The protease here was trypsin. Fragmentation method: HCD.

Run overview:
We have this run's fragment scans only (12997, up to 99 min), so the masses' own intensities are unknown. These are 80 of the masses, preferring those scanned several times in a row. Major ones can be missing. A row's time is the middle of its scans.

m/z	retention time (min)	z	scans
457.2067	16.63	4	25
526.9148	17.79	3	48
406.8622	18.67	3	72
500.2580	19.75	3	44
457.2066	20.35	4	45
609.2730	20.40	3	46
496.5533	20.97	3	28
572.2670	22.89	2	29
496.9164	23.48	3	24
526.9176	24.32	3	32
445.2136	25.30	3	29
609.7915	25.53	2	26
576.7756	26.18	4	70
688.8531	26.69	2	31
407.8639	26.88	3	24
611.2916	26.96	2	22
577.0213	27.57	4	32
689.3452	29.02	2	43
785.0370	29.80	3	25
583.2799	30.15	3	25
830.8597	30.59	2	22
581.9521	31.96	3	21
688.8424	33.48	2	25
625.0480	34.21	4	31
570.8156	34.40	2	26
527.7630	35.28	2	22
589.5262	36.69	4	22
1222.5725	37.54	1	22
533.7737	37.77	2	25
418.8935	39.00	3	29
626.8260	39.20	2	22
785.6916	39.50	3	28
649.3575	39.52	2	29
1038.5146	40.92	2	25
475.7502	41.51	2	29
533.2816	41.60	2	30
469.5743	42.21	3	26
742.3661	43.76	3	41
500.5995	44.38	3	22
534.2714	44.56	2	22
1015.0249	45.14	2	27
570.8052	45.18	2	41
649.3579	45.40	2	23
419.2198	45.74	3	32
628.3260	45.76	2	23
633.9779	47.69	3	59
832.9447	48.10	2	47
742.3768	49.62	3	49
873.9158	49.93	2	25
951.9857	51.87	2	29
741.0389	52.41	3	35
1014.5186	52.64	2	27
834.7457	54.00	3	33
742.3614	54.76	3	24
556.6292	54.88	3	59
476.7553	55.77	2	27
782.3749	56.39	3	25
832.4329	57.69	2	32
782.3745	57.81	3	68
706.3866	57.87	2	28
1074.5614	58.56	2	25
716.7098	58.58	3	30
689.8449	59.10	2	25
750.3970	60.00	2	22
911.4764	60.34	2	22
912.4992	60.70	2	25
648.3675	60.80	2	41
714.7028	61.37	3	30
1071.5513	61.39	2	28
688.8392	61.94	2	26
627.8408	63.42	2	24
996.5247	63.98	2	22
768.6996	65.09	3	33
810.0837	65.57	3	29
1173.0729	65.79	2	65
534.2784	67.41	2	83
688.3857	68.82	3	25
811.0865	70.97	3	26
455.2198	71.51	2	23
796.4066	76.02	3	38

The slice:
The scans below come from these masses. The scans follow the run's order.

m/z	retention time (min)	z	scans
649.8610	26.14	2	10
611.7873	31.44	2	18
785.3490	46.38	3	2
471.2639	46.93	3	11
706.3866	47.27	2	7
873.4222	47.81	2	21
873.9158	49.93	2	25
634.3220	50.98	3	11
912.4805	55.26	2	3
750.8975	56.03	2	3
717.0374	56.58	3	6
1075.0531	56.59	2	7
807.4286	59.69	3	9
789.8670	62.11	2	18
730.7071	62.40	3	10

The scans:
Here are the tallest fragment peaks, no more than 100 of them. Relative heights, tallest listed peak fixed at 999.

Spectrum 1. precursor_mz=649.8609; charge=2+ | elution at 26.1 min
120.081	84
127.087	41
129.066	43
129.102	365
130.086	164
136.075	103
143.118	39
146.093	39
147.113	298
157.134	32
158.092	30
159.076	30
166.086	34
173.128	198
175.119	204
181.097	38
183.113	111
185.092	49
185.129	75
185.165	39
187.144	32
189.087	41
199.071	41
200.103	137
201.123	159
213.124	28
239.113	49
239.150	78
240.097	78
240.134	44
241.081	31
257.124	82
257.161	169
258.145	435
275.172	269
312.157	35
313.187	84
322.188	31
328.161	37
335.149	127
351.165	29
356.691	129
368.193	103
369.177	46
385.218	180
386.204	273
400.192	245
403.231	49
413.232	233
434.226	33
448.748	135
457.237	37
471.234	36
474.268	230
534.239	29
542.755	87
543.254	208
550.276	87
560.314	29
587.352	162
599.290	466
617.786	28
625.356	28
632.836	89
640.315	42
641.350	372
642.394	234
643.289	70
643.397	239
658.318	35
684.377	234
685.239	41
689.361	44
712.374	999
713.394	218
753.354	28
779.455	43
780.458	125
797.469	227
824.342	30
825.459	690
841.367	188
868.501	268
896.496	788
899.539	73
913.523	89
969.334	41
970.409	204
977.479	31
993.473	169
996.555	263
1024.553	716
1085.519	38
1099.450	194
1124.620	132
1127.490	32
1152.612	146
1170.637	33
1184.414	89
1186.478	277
Plausible peptides:
* (cam)-RADAGAILAQQK: low
* RAD(cam)AGAILAQQK: very low
Too few site-determining ions to place the modification firmly.
Interpreted peaks (top candidate):
- 129.066: int AG
- 129.102: y1-H2O
- 130.086: y1-NH3
- 147.113: y1
- 157.134: int AI-CO
- 185.129: int AI
- 200.103: int AQ
- 257.124: int QQ
- 257.161: y2-H2O
- 258.145: y2-NH3
- 275.172: y2
- 313.187: int LAQ
- 328.161: int AQQ
- 356.691: b7 2+
- 385.218: y3-H2O
- 386.204: y3-NH3
- 400.192: b3
- 403.231: y3
- 413.232: b8 2+
- 448.748: b9 2+
- 457.237: y4-NH3
- 471.234: b4
- 474.268: y4
- 587.352: y5
- 599.290: b6
- 641.350: p-NH3 2+
- 684.377: a7
- 712.374: b7
- 797.469: a8
- 825.459: b8
- 868.501: a9
- 896.496: b9
- 899.539: y9
- 996.555: y10-H2O
- 1024.553: b10
- 1124.620: a11
- 1152.612: b11

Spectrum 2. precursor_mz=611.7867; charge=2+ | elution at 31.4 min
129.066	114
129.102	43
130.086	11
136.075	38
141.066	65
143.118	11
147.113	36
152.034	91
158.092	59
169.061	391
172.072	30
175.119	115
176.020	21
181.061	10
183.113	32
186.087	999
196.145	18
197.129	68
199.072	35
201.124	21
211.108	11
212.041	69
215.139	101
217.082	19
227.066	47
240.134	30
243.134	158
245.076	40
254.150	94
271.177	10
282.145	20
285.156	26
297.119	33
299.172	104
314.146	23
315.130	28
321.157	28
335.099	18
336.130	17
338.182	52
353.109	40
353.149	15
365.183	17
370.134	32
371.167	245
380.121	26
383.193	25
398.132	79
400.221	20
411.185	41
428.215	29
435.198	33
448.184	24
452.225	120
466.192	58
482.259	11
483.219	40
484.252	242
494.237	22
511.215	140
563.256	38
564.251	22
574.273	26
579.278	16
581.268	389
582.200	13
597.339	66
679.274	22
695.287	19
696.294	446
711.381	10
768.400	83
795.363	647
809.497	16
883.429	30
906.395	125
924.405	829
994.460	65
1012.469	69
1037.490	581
Plausible peptides:
* GQIEVDENYR: high
Interpreted peaks:
- 136.075: imm. Y
- 158.092: a2
- 169.061: b2-NH3
- 175.119: y1
- 186.087: b2
- 215.139: int IE-CO
- 217.082: int DE-CO
- 227.066: int DE-H2O
- 243.134: int IE
- 245.076: int DE
- 271.177: a3
- 282.145: b3-NH3
- 299.172: b3
- 321.157: y2-NH3
- 338.182: y2
- 400.221: a4
- 411.185: b4-NH3
- 428.215: b4
- 435.198: y3-NH3
- 452.225: y3
- 563.256: y4-H2O
- 574.273: y9-H2O 2+
- 581.268: y4
- 679.274: y5-NH3
- 696.294: y5
- 795.363: y6
- 906.395: y7-H2O
- 924.405: y7
- 1037.490: y8

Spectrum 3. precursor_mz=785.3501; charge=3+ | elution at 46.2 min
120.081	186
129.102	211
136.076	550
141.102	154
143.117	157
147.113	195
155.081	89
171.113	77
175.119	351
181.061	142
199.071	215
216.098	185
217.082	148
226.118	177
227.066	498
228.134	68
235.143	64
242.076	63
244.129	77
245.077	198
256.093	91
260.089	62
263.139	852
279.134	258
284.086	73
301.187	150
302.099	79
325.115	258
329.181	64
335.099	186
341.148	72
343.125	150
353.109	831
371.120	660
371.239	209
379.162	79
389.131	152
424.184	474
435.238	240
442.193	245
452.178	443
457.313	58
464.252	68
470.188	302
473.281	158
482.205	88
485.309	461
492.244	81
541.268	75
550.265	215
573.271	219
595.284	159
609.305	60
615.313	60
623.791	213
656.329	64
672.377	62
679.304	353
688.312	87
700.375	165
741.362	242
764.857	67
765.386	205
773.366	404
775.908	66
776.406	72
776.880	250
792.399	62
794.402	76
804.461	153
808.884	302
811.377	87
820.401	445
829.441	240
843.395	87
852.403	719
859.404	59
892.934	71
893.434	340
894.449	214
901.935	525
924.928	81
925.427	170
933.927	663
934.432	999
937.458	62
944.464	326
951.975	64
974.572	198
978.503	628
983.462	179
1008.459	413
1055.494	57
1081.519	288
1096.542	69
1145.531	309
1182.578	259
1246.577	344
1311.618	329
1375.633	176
Plausible peptides:
* EDGSVYSAGIETHDTIEDM(ox)LR: high
Interpreted peaks:
- 136.076: imm. Y
- 175.119: y1
- 216.098: int SAG
- 217.082: a2
- 226.118: int GSV-H2O
- 227.066: b2-H2O
- 242.076: int DGS-H2O
- 244.129: int GSV
- 245.077: b2
- 260.089: int DGS
- 284.086: b3-H2O
- 302.099: b3
- 329.181: int SAGI
- 371.120: b4-H2O
- 371.239: y3-CH4SO
- 379.162: int YSAG
- 389.131: b4
- 435.238: y3
- 470.188: b5-H2O
- 541.268: y9-CH4SO 2+
- 550.265: y4
- 573.271: y9 2+
- 615.313: y5-CH4SO
- 623.791: y10 2+
- 679.304: y5
- 688.312: y11 2+
- 741.362: y13-CH4SO 2+
- 764.857: y13-NH3 2+
- 773.366: y13 2+
- 776.880: y14-CH4SO 2+
- 792.399: y6
- 808.884: y14 2+
- 820.401: y15-CH4SO 2+
- 829.441: y7-CH4SO
- 843.395: y15-H2O 2+
- 852.403: y15 2+
- 893.434: y7
- 901.935: y16-CH4SO 2+
- 924.928: y16-H2O 2+
- 925.427: y16-NH3 2+
- 933.927: y16 2+
- 934.432: y16 2+ isotope
- 944.464: y8-CH4SO
- 983.462: y17 2+
- 1008.459: y8
- 1055.494: y19 2+
- 1145.531: y9
- 1182.578: y10-CH4SO
- 1246.577: y10
- 1311.618: y11-CH4SO
- 1375.633: y11

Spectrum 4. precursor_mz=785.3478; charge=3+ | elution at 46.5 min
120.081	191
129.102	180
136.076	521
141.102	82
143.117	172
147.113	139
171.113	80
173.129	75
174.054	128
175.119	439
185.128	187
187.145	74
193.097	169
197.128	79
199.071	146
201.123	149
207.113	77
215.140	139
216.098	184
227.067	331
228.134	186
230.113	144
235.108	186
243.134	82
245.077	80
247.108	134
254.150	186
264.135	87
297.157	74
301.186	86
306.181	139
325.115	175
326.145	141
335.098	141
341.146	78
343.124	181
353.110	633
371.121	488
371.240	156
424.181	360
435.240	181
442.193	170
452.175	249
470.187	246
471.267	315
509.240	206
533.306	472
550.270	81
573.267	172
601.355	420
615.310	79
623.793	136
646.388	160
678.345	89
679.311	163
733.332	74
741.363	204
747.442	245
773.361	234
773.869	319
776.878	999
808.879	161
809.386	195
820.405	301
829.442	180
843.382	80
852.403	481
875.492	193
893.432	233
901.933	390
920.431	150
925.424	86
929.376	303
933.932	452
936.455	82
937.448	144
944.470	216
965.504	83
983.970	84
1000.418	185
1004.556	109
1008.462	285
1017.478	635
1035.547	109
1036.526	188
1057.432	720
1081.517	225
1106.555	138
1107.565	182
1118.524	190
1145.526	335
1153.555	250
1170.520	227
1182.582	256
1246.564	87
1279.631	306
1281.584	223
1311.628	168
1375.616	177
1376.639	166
The same precursor as scan 3 and at about the same time. Shared peaks include scan 3's y9 2+, y10, y10 2+, y11, y13 2+, y14 2+, y15 2+ and y16 2+.
Plausible peptides:
* EDGSVYSAGIETHDTIEDM(ox)LR: fairly high
Interpreted peaks:
- 136.076: imm. Y
- 175.119: y1
- 216.098: int SAG
- 227.067: b2-H2O
- 245.077: b2
- 371.121: b4-H2O
- 371.240: y3-CH4SO
- 435.240: y3
- 470.187: b5-H2O
- 550.270: y4
- 573.267: y9 2+
- 615.310: y5-CH4SO
- 623.793: y10 2+
- 679.311: y5
- 741.363: y13-CH4SO 2+
- 773.361: y13 2+
- 773.869: y13 2+ isotope
- 808.879: y14 2+
- 809.386: y14 2+ isotope
- 820.405: y15-CH4SO 2+
- 829.442: y7-CH4SO
- 843.382: y15-H2O 2+
- 852.403: y15 2+
- 893.432: y7
- 901.933: y16-CH4SO 2+
- 925.424: y16-NH3 2+
- 933.932: y16 2+
- 944.470: y8-CH4SO
- 1008.462: y8
- 1145.526: y9
- 1182.582: y10-CH4SO
- 1246.564: y10
- 1375.616: y11

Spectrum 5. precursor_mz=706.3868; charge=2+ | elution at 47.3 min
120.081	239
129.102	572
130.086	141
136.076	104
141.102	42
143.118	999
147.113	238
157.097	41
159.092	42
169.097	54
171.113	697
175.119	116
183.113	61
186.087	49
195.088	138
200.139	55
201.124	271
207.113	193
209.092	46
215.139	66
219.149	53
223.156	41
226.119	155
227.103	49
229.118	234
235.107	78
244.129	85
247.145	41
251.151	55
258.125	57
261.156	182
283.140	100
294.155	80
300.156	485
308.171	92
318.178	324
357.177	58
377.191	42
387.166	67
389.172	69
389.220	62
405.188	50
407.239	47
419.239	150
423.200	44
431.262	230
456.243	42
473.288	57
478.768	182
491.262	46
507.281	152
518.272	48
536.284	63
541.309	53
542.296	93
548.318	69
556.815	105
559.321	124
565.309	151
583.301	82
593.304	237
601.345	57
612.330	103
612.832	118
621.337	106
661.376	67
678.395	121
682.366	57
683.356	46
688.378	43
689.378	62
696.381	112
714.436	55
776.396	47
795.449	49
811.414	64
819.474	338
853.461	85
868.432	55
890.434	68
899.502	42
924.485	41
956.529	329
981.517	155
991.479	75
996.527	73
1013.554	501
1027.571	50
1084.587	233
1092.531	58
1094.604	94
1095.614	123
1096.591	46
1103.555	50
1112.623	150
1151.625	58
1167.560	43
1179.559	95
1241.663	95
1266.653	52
Plausible peptides:
* GIEVGHIFQLGNK: high
Interpreted peaks:
- 120.081: imm. F
- 129.102: y1-H2O
- 130.086: y1-NH3
- 143.118: a2
- 147.113: y1
- 157.097: int VG
- 171.113: b2
- 195.088: int GH
- 201.124: int EV-CO
- 223.156: int HI-CO
- 229.118: int EV
- 244.129: y2-NH3
- 251.151: int HI
- 261.156: y2
- 294.155: int VGH
- 300.156: b3
- 308.171: int GHI
- 318.178: y3
- 389.220: int IFQ
- 407.239: int VGHI
- 423.200: int EVGH
- 431.262: y4
- 456.243: b5
- 478.768: y8 2+
- 491.262: b9 2+
- 507.281: y9 2+
- 542.296: y5-NH3
- 556.815: y10 2+
- 559.321: y5
- 565.309: a6
- 593.304: b6
- 612.330: y11-H2O 2+
- 612.832: y11-H2O 2+ isotope
- 621.337: y11 2+
- 688.378: b7-H2O
- 819.474: y7
- 853.461: b8
- 956.529: y8
- 981.517: b9
- 996.527: y9-NH3
- 1013.554: y9
- 1094.604: b10
- 1095.614: b10 isotope
- 1112.623: y10
- 1151.625: b11
- 1241.663: y11

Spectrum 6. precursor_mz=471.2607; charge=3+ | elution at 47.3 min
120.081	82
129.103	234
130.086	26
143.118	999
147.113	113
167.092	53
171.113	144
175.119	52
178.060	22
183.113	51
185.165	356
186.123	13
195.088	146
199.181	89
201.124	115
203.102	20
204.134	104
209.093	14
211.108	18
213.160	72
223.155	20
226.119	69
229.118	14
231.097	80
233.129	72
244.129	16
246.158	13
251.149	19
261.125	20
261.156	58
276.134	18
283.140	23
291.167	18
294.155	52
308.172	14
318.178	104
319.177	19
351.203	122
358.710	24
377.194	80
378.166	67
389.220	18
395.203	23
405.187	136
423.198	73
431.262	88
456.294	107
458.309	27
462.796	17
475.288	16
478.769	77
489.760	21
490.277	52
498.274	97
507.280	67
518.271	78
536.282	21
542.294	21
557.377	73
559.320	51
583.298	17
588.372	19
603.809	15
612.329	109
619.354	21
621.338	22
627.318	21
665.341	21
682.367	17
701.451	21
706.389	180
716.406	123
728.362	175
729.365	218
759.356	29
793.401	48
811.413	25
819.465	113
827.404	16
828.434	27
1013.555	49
The same neutral mass as scan 5, at another charge and at about the same time. The peaks in common include scan 5's y3, y4, y5, y7, y8 2+, y9, y9 2+ and y11 2+.
Plausible peptides:
* GIEVGHIFQLGNK: high
Interpreted peaks:
- 120.081: imm. F
- 129.103: y1-H2O
- 130.086: y1-NH3
- 143.118: a2
- 147.113: y1
- 171.113: b2
- 244.129: y2-NH3
- 261.156: y2
- 294.155: int VGH
- 308.172: int GHI
- 318.178: y3
- 389.220: int IFQ
- 423.198: int EVGH
- 431.262: y4
- 478.769: y8 2+
- 507.280: y9 2+
- 542.294: y5-NH3
- 559.320: y5
- 612.329: y11-H2O 2+
- 621.338: y11 2+
- 706.389: b7
- 819.465: y7
- 1013.555: y9

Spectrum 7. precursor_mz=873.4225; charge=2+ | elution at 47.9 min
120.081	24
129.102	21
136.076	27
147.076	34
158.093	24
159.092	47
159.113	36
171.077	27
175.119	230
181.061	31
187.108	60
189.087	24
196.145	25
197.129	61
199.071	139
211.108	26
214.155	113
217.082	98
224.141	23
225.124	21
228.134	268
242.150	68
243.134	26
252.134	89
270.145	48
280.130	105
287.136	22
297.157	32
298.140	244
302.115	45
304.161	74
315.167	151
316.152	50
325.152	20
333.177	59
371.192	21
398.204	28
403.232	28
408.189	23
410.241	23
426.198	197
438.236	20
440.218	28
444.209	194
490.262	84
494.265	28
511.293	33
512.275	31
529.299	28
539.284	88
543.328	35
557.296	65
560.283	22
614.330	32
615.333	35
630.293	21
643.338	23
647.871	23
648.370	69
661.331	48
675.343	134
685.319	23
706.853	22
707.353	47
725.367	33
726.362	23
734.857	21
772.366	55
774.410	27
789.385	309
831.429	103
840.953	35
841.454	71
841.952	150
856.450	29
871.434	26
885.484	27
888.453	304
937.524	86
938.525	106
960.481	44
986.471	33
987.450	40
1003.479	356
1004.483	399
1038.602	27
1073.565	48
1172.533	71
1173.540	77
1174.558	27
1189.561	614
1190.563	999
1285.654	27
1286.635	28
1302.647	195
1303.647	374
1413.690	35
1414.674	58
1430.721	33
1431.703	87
Plausible peptides:
* ESVQIWDVNGQSVER: high
Interpreted peaks:
- 158.093: y1-NH3
- 159.092: imm. W
- 159.113: int SV-CO
- 175.119: y1
- 187.108: int SV
- 189.087: a2
- 199.071: b2-H2O
- 214.155: int QI-CO
- 217.082: b2
- 228.134: int VQ
- 242.150: int QI
- 287.136: y2-NH3
- 297.157: int SVQ-H2O
- 298.140: b3-H2O
- 302.115: int WD
- 304.161: y2
- 315.167: int SVQ
- 316.152: b3
- 403.232: y3
- 426.198: b4-H2O
- 444.209: b4
- 490.262: y4
- 529.299: a5
- 539.284: b5-H2O
- 557.296: b5
- 675.343: y6
- 706.853: y12-H2O 2+
- 725.367: b6-H2O
- 772.366: y7-NH3
- 789.385: y7
- 871.434: y8-NH3
- 888.453: y8
- 1003.479: y9
- 1004.483: y9 isotope
- 1172.533: y10-NH3
- 1173.540: y10-NH3 isotope
- 1189.561: y10
- 1302.647: y11
- 1413.690: y12-NH3

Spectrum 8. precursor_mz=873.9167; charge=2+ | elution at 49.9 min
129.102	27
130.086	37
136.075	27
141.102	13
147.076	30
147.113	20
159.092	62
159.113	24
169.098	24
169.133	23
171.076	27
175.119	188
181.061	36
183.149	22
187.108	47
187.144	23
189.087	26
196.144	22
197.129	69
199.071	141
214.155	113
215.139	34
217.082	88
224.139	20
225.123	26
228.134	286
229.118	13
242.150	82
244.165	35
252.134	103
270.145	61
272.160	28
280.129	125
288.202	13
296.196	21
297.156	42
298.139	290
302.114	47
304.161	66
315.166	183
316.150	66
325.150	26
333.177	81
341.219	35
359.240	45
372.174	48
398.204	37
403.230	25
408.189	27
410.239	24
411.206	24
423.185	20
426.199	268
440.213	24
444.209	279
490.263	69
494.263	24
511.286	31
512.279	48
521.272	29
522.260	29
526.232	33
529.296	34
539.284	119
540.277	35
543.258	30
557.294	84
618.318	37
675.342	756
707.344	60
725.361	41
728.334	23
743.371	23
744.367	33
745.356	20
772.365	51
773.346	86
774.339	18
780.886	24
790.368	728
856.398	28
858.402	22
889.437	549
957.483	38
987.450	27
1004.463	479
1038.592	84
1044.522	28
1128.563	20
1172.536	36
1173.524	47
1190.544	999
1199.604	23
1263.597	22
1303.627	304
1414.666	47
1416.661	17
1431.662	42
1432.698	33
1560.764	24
Against scan 7, this peptide measures about 0.99 Da heavier. Recurring here: that scan's b3, b4, b5, y1, y2, y3, y4 and y6. Moved by the same mass: scan 7's y7 to 790.368, y8 to 889.437, y9 to 1004.463, y10 to 1190.544, y11 to 1303.627.
Plausible peptides:
* ESVQIWDVN(deam)GQSVER: high
Interpreted peaks:
- 159.092: imm. W
- 159.113: int SV-CO
- 169.098: int SV-H2O
- 175.119: y1
- 187.108: int SV
- 189.087: a2
- 199.071: b2-H2O
- 214.155: int QI-CO
- 217.082: b2
- 228.134: int VQ
- 229.118: int VE
- 242.150: int QI
- 297.156: int SVQ-H2O
- 298.139: b3-H2O
- 302.114: int WD
- 304.161: y2
- 315.166: int SVQ
- 316.150: b3
- 341.219: int VQI
- 403.230: y3
- 426.199: b4-H2O
- 444.209: b4
- 490.263: y4
- 529.296: a5
- 539.284: b5-H2O
- 543.258: int QIWD
- 557.294: b5
- 618.318: y5
- 675.342: y6
- 707.344: y12-H2O 2+
- 725.361: b6-H2O
- 743.371: b6
- 772.365: y7-H2O
- 773.346: y7-NH3
- 790.368: y7
- 858.402: b7
- 889.437: y8
- 1004.463: y9
- 1172.536: y10-H2O
- 1173.524: y10-NH3
- 1190.544: y10
- 1303.627: y11
- 1414.666: y12-NH3

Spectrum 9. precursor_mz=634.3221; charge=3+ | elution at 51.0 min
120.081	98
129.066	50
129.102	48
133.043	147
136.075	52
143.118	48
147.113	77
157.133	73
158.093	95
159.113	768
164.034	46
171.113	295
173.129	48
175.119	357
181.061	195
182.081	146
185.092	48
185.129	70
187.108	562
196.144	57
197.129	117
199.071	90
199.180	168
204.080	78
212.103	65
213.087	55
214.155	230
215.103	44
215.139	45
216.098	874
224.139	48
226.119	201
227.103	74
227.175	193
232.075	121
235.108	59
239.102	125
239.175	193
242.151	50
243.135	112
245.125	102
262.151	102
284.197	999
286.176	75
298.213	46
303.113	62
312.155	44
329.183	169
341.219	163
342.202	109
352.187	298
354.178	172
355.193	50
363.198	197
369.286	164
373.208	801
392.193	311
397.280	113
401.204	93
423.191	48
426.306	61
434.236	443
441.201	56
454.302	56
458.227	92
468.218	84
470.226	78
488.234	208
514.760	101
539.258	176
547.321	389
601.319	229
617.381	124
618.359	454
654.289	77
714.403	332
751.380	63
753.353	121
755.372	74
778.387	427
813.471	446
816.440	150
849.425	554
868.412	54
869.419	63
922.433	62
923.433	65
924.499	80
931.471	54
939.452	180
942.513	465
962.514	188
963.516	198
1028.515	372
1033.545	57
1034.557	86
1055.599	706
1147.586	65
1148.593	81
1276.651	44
Plausible peptides:
* SVVDPQQNALAC(cam)ALATSR: high
Interpreted peaks:
- 133.043: imm. C(cam)
- 158.093: y1-NH3
- 159.113: a2
- 175.119: y1
- 187.108: b2
- 245.125: y2-NH3
- 262.151: y2
- 286.176: b3
- 303.113: int AC(cam)A
- 312.155: int VDP
- 354.178: int PQQ
- 363.198: y3
- 373.208: a4
- 401.204: b4
- 434.236: y4
- 468.218: int PQQN
- 539.258: int PQQNA
- 547.321: y5
- 618.359: y6
- 778.387: y7
- 849.425: y8
- 868.412: b8
- 922.433: b9-NH3
- 923.433: b9-NH3 isotope
- 939.452: b9
- 962.514: y9
- 963.516: y9 isotope
- 1033.545: y10
- 1147.586: y11
- 1148.593: y11 isotope

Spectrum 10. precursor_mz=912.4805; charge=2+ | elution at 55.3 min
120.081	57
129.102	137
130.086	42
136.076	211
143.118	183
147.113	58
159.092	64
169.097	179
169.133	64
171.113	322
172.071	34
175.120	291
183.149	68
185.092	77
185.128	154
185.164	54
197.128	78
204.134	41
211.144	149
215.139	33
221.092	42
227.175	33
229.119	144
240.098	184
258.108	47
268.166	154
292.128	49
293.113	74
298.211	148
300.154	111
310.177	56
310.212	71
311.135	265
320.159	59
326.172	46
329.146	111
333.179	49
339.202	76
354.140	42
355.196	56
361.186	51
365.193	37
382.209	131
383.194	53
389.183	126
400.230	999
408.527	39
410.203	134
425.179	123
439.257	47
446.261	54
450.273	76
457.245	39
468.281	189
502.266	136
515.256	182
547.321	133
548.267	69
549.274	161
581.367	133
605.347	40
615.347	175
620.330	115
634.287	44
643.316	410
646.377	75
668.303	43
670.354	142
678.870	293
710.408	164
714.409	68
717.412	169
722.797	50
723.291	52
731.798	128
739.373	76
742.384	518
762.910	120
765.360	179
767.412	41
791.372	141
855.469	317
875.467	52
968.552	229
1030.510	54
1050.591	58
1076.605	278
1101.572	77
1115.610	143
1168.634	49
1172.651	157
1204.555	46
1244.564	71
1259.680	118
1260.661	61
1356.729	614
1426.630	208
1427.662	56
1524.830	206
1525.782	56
Plausible peptides:
* VAEPAPSGFLIVGAN(deam)GPAR: high
Interpreted peaks:
- 120.081: imm. F
- 143.118: a2
- 169.097: int PA
- 171.113: b2
- 175.120: y1
- 185.092: int PS
- 227.175: int LI
- 292.128: int SGF
- 300.154: b3
- 389.183: int PSGF
- 400.230: y4
- 410.203: int PAPSG
- 502.266: int PSGFL
- 515.256: y5
- 615.347: int PSGFLI
- 643.316: y7
- 670.354: y14-NH3 2+
- 678.870: y14 2+
- 742.384: y8
- 762.910: y16 2+
- 855.469: y9
- 968.552: y10
- 1115.610: y11
- 1172.651: y12
- 1259.680: y13
- 1356.729: y14
- 1524.830: y16

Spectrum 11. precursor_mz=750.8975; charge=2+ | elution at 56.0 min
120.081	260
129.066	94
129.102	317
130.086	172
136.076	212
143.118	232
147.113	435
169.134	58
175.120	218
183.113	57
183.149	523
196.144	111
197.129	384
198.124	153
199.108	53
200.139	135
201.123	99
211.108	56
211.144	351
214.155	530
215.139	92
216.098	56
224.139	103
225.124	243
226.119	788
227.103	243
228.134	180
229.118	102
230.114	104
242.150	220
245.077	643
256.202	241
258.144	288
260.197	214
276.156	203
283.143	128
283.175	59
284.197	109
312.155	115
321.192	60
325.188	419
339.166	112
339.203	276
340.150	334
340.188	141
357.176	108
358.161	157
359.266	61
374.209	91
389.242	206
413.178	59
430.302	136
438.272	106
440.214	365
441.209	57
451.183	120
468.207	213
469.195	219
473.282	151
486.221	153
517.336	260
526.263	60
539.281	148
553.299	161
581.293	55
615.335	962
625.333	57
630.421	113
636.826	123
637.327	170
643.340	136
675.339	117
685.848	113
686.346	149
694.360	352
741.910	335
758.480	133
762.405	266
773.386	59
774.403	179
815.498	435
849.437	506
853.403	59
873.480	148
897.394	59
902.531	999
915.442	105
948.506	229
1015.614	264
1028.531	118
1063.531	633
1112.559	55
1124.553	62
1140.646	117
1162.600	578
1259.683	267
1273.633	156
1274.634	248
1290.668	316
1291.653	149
Plausible peptides:
* LPQVDVSFPEIEK: high
Interpreted peaks:
- 120.081: imm. F
- 129.102: y1-H2O
- 130.086: y1-NH3
- 147.113: y1
- 183.149: a2
- 211.144: b2
- 258.144: y2-H2O
- 276.156: y2
- 321.192: b3-H2O
- 325.188: int PQV
- 339.203: b3
- 340.188: int PEI
- 389.242: y3
- 438.272: b4
- 440.214: int PQVD
- 539.281: int PQVDV
- 553.299: b5
- 615.335: y5
- 636.826: y11-H2O 2+
- 637.327: y11-H2O 2+ isotope
- 685.848: y12-NH3 2+
- 686.346: y12-NH3 2+ isotope
- 694.360: y12 2+
- 762.405: y6
- 849.437: y7
- 948.506: y8
- 1063.531: y9
- 1112.559: b10
- 1162.600: y10
- 1273.633: y11-NH3
- 1290.668: y11

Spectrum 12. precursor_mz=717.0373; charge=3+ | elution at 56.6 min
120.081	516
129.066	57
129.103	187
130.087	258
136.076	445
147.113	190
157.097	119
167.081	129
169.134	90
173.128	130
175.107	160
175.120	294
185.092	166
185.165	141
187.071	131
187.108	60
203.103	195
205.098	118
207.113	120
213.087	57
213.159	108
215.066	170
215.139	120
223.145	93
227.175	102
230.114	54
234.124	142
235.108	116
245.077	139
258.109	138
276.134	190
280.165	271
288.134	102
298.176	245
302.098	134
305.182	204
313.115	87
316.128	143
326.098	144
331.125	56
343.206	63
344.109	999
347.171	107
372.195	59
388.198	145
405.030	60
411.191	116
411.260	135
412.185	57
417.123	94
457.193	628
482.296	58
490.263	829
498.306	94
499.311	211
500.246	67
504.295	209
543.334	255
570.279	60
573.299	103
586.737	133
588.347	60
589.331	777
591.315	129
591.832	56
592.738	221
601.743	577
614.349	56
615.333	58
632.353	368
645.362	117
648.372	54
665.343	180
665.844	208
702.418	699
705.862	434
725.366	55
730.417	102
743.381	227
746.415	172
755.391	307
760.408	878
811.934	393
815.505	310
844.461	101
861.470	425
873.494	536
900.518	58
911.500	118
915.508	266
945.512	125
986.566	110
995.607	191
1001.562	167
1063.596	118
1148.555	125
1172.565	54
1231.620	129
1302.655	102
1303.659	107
Plausible peptides:
* TTPSIIAYAN(deam)DGEILVGQSAK: high
Interpreted peaks:
- 129.103: y1-H2O
- 130.087: y1-NH3
- 136.076: imm. Y
- 147.113: y1
- 175.107: a2
- 185.092: b2-H2O
- 203.103: b2
- 280.165: int PSI-H2O
- 298.176: int PSI
- 302.098: int AN(deam)D
- 305.182: y3
- 411.260: int PSII
- 417.123: int N(deam)DGE
- 482.296: int PSIIA
- 490.263: y5
- 589.331: y6
- 645.362: int PSIIAY
- 702.418: y7
- 815.505: y8
- 1001.562: y10
- 1148.555: b11
- 1231.620: y12
- 1302.655: y13
- 1303.659: y13 isotope

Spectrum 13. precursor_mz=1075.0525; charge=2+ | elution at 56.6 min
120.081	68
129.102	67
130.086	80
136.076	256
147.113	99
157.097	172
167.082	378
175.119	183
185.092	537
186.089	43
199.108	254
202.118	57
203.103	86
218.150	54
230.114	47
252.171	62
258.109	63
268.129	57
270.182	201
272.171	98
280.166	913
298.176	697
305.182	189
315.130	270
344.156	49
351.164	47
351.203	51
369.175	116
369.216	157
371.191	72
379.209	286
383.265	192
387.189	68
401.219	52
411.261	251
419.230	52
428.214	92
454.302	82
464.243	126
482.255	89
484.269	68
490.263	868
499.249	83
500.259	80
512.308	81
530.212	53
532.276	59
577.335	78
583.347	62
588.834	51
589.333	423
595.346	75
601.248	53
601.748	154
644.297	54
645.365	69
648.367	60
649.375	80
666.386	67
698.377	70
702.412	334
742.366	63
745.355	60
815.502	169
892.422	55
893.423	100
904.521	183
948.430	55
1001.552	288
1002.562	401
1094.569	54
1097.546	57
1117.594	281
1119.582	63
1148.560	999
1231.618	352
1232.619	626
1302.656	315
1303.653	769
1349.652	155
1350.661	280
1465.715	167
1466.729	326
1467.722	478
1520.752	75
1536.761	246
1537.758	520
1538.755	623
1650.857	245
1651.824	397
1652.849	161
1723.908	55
Plausible peptides:
* TTPSIIAYAN(deam)DGEILVGQSAK: low
Interpreted peaks:
- 129.102: y1-H2O
- 130.086: y1-NH3
- 136.076: imm. Y
- 147.113: y1
- 185.092: b2-H2O
- 203.103: b2
- 218.150: y2
- 270.182: int LVG
- 280.166: int PSI-H2O
- 298.176: int PSI
- 305.182: y3
- 344.156: int GQSA
- 369.175: b4-H2O
- 383.265: int ILVG
- 387.189: b4
- 411.261: int PSII
- 419.230: int IAYA
- 482.255: b5-H2O
- 490.263: y5
- 589.333: y6
- 595.346: b6-H2O
- 645.365: int PSIIAY
- 666.386: b7-H2O
- 702.412: y7
- 815.502: y8
- 1001.552: y10
- 1148.560: b11
- 1231.618: y12
- 1302.656: y13
- 1465.715: y14
- 1536.761: y15

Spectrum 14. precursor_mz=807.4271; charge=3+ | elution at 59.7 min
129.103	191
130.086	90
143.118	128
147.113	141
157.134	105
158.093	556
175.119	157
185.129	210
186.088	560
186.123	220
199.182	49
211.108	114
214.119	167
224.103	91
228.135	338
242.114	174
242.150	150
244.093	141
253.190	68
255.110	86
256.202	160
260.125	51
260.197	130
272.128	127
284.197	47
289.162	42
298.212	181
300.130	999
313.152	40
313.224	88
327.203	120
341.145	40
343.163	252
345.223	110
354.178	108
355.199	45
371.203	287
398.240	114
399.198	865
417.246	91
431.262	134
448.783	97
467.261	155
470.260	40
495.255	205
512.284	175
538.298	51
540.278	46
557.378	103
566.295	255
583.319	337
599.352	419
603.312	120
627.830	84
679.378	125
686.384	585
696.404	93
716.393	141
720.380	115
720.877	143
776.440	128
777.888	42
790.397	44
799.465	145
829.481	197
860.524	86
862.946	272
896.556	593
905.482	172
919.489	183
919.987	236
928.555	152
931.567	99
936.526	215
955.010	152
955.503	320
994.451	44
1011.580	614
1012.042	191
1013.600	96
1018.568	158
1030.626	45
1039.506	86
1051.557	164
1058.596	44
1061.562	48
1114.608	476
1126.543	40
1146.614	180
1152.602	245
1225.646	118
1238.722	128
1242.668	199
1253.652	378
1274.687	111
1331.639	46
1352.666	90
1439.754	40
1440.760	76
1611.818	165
Plausible peptides:
* ALVDLDNGALTGPEMVKALTELK, carrying a sodium ion in place of a proton (+21.982 Da) at an undetermined site: low
Interpreted peaks:
- 129.103: y1-H2O
- 130.086: y1-NH3
- 147.113: y1
- 157.134: a2
- 185.129: b2
- 256.202: a3
- 260.197: y2
- 284.197: b3
- 583.319: y10-H2O 2+
- 862.946: b17 2+
- 955.010: b19 2+
- 955.503: b19 2+ isotope

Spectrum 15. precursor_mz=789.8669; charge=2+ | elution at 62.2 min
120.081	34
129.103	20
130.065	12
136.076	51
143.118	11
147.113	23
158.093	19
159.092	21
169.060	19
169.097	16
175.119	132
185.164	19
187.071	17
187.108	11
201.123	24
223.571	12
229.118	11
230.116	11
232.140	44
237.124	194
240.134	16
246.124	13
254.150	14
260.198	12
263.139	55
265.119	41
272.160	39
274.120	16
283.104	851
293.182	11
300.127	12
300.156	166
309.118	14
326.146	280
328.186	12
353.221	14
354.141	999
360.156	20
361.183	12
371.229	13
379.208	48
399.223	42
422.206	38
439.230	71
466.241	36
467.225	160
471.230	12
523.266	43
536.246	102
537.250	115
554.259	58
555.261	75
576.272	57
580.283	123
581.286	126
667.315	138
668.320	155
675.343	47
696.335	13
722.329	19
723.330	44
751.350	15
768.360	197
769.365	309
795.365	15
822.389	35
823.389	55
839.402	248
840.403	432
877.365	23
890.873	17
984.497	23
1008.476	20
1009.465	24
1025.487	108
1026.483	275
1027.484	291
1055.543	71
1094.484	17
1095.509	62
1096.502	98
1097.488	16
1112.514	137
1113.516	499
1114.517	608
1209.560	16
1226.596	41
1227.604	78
Plausible peptides:
* (pyro)-QGNALSWATSGGSGFR: high
Interpreted peaks:
- 120.081: imm. F
- 158.093: y1-NH3
- 159.092: imm. W
- 169.060: b2
- 175.119: y1
- 201.123: int LS
- 246.124: int SW-CO
- 254.150: int ALS-H2O
- 272.160: int ALS
- 274.120: int SW
- 283.104: b3
- 326.146: a4
- 354.141: b4
- 379.208: y3
- 439.230: a5
- 466.241: y4
- 467.225: b5
- 523.266: y5
- 536.246: b6-H2O
- 554.259: b6
- 580.283: y6
- 667.315: y7
- 722.329: b7-H2O
- 768.360: y8
- 839.402: y9
- 1025.487: y10
- 1112.514: y11

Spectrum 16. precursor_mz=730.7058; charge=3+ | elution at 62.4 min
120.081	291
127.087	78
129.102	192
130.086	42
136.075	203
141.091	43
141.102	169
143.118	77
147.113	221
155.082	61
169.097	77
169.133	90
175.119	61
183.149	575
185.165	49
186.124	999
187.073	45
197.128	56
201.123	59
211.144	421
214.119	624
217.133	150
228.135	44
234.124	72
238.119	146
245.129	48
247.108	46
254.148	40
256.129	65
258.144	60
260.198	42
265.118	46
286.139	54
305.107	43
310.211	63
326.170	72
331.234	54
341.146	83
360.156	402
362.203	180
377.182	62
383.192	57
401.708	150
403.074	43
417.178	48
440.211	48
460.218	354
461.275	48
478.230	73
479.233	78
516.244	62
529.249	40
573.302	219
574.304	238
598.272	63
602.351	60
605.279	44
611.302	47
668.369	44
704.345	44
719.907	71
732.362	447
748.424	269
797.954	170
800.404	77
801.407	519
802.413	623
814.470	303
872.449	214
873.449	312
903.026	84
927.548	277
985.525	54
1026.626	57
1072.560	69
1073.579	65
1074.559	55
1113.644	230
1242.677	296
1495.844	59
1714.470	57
Plausible peptides:
* (cam)-GVYTIPFDPASLAPNEVSQK: medium
Interpreted peaks:
- 120.081: imm. F
- 129.102: y1-H2O
- 130.086: y1-NH3
- 136.075: imm. Y
- 147.113: y1
- 186.124: a2
- 214.119: b2
- 238.119: int PAS-H2O
- 256.129: int PAS
- 258.144: y2-NH3
- 341.146: int PNE
- 360.156: int PFD
- 362.203: y3
- 377.182: b3
- 440.211: int PNEV
- 460.218: b4-H2O
- 461.275: y4
- 478.230: b4
- 573.302: b5-H2O
- 704.345: y6
- 800.404: y15 2+
- 801.407: y7
- 872.449: y8
- 985.525: y9
- 1072.560: y10

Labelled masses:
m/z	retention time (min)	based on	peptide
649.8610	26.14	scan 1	(cam)-RADAGAILAQQK (only a guess)
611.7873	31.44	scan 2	GQIEVDENYR
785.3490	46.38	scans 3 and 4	EDGSVYSAGIETHDTIEDM(ox)LR
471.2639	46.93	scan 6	GIEVGHIFQLGNK
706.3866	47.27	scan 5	GIEVGHIFQLGNK
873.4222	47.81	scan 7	ESVQIWDVNGQSVER
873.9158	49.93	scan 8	ESVQIWDVN(deam)GQSVER
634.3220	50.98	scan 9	SVVDPQQNALAC(cam)ALATSR
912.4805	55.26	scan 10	VAEPAPSGFLIVGAN(deam)GPAR
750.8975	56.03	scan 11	LPQVDVSFPEIEK
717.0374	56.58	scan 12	TTPSIIAYAN(deam)DGEILVGQSAK
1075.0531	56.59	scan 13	TTPSIIAYAN(deam)DGEILVGQSAK (only a guess)
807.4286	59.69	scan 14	ALVDLDNGALTGPEMVKALTELK plus a sodium ion in place of a proton (+21.982 Da), site not determined (only a guess)
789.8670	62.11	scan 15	(pyro)-QGNALSWATSGGSGFR
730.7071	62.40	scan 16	(cam)-GVYTIPFDPASLAPNEVSQK (uncertain)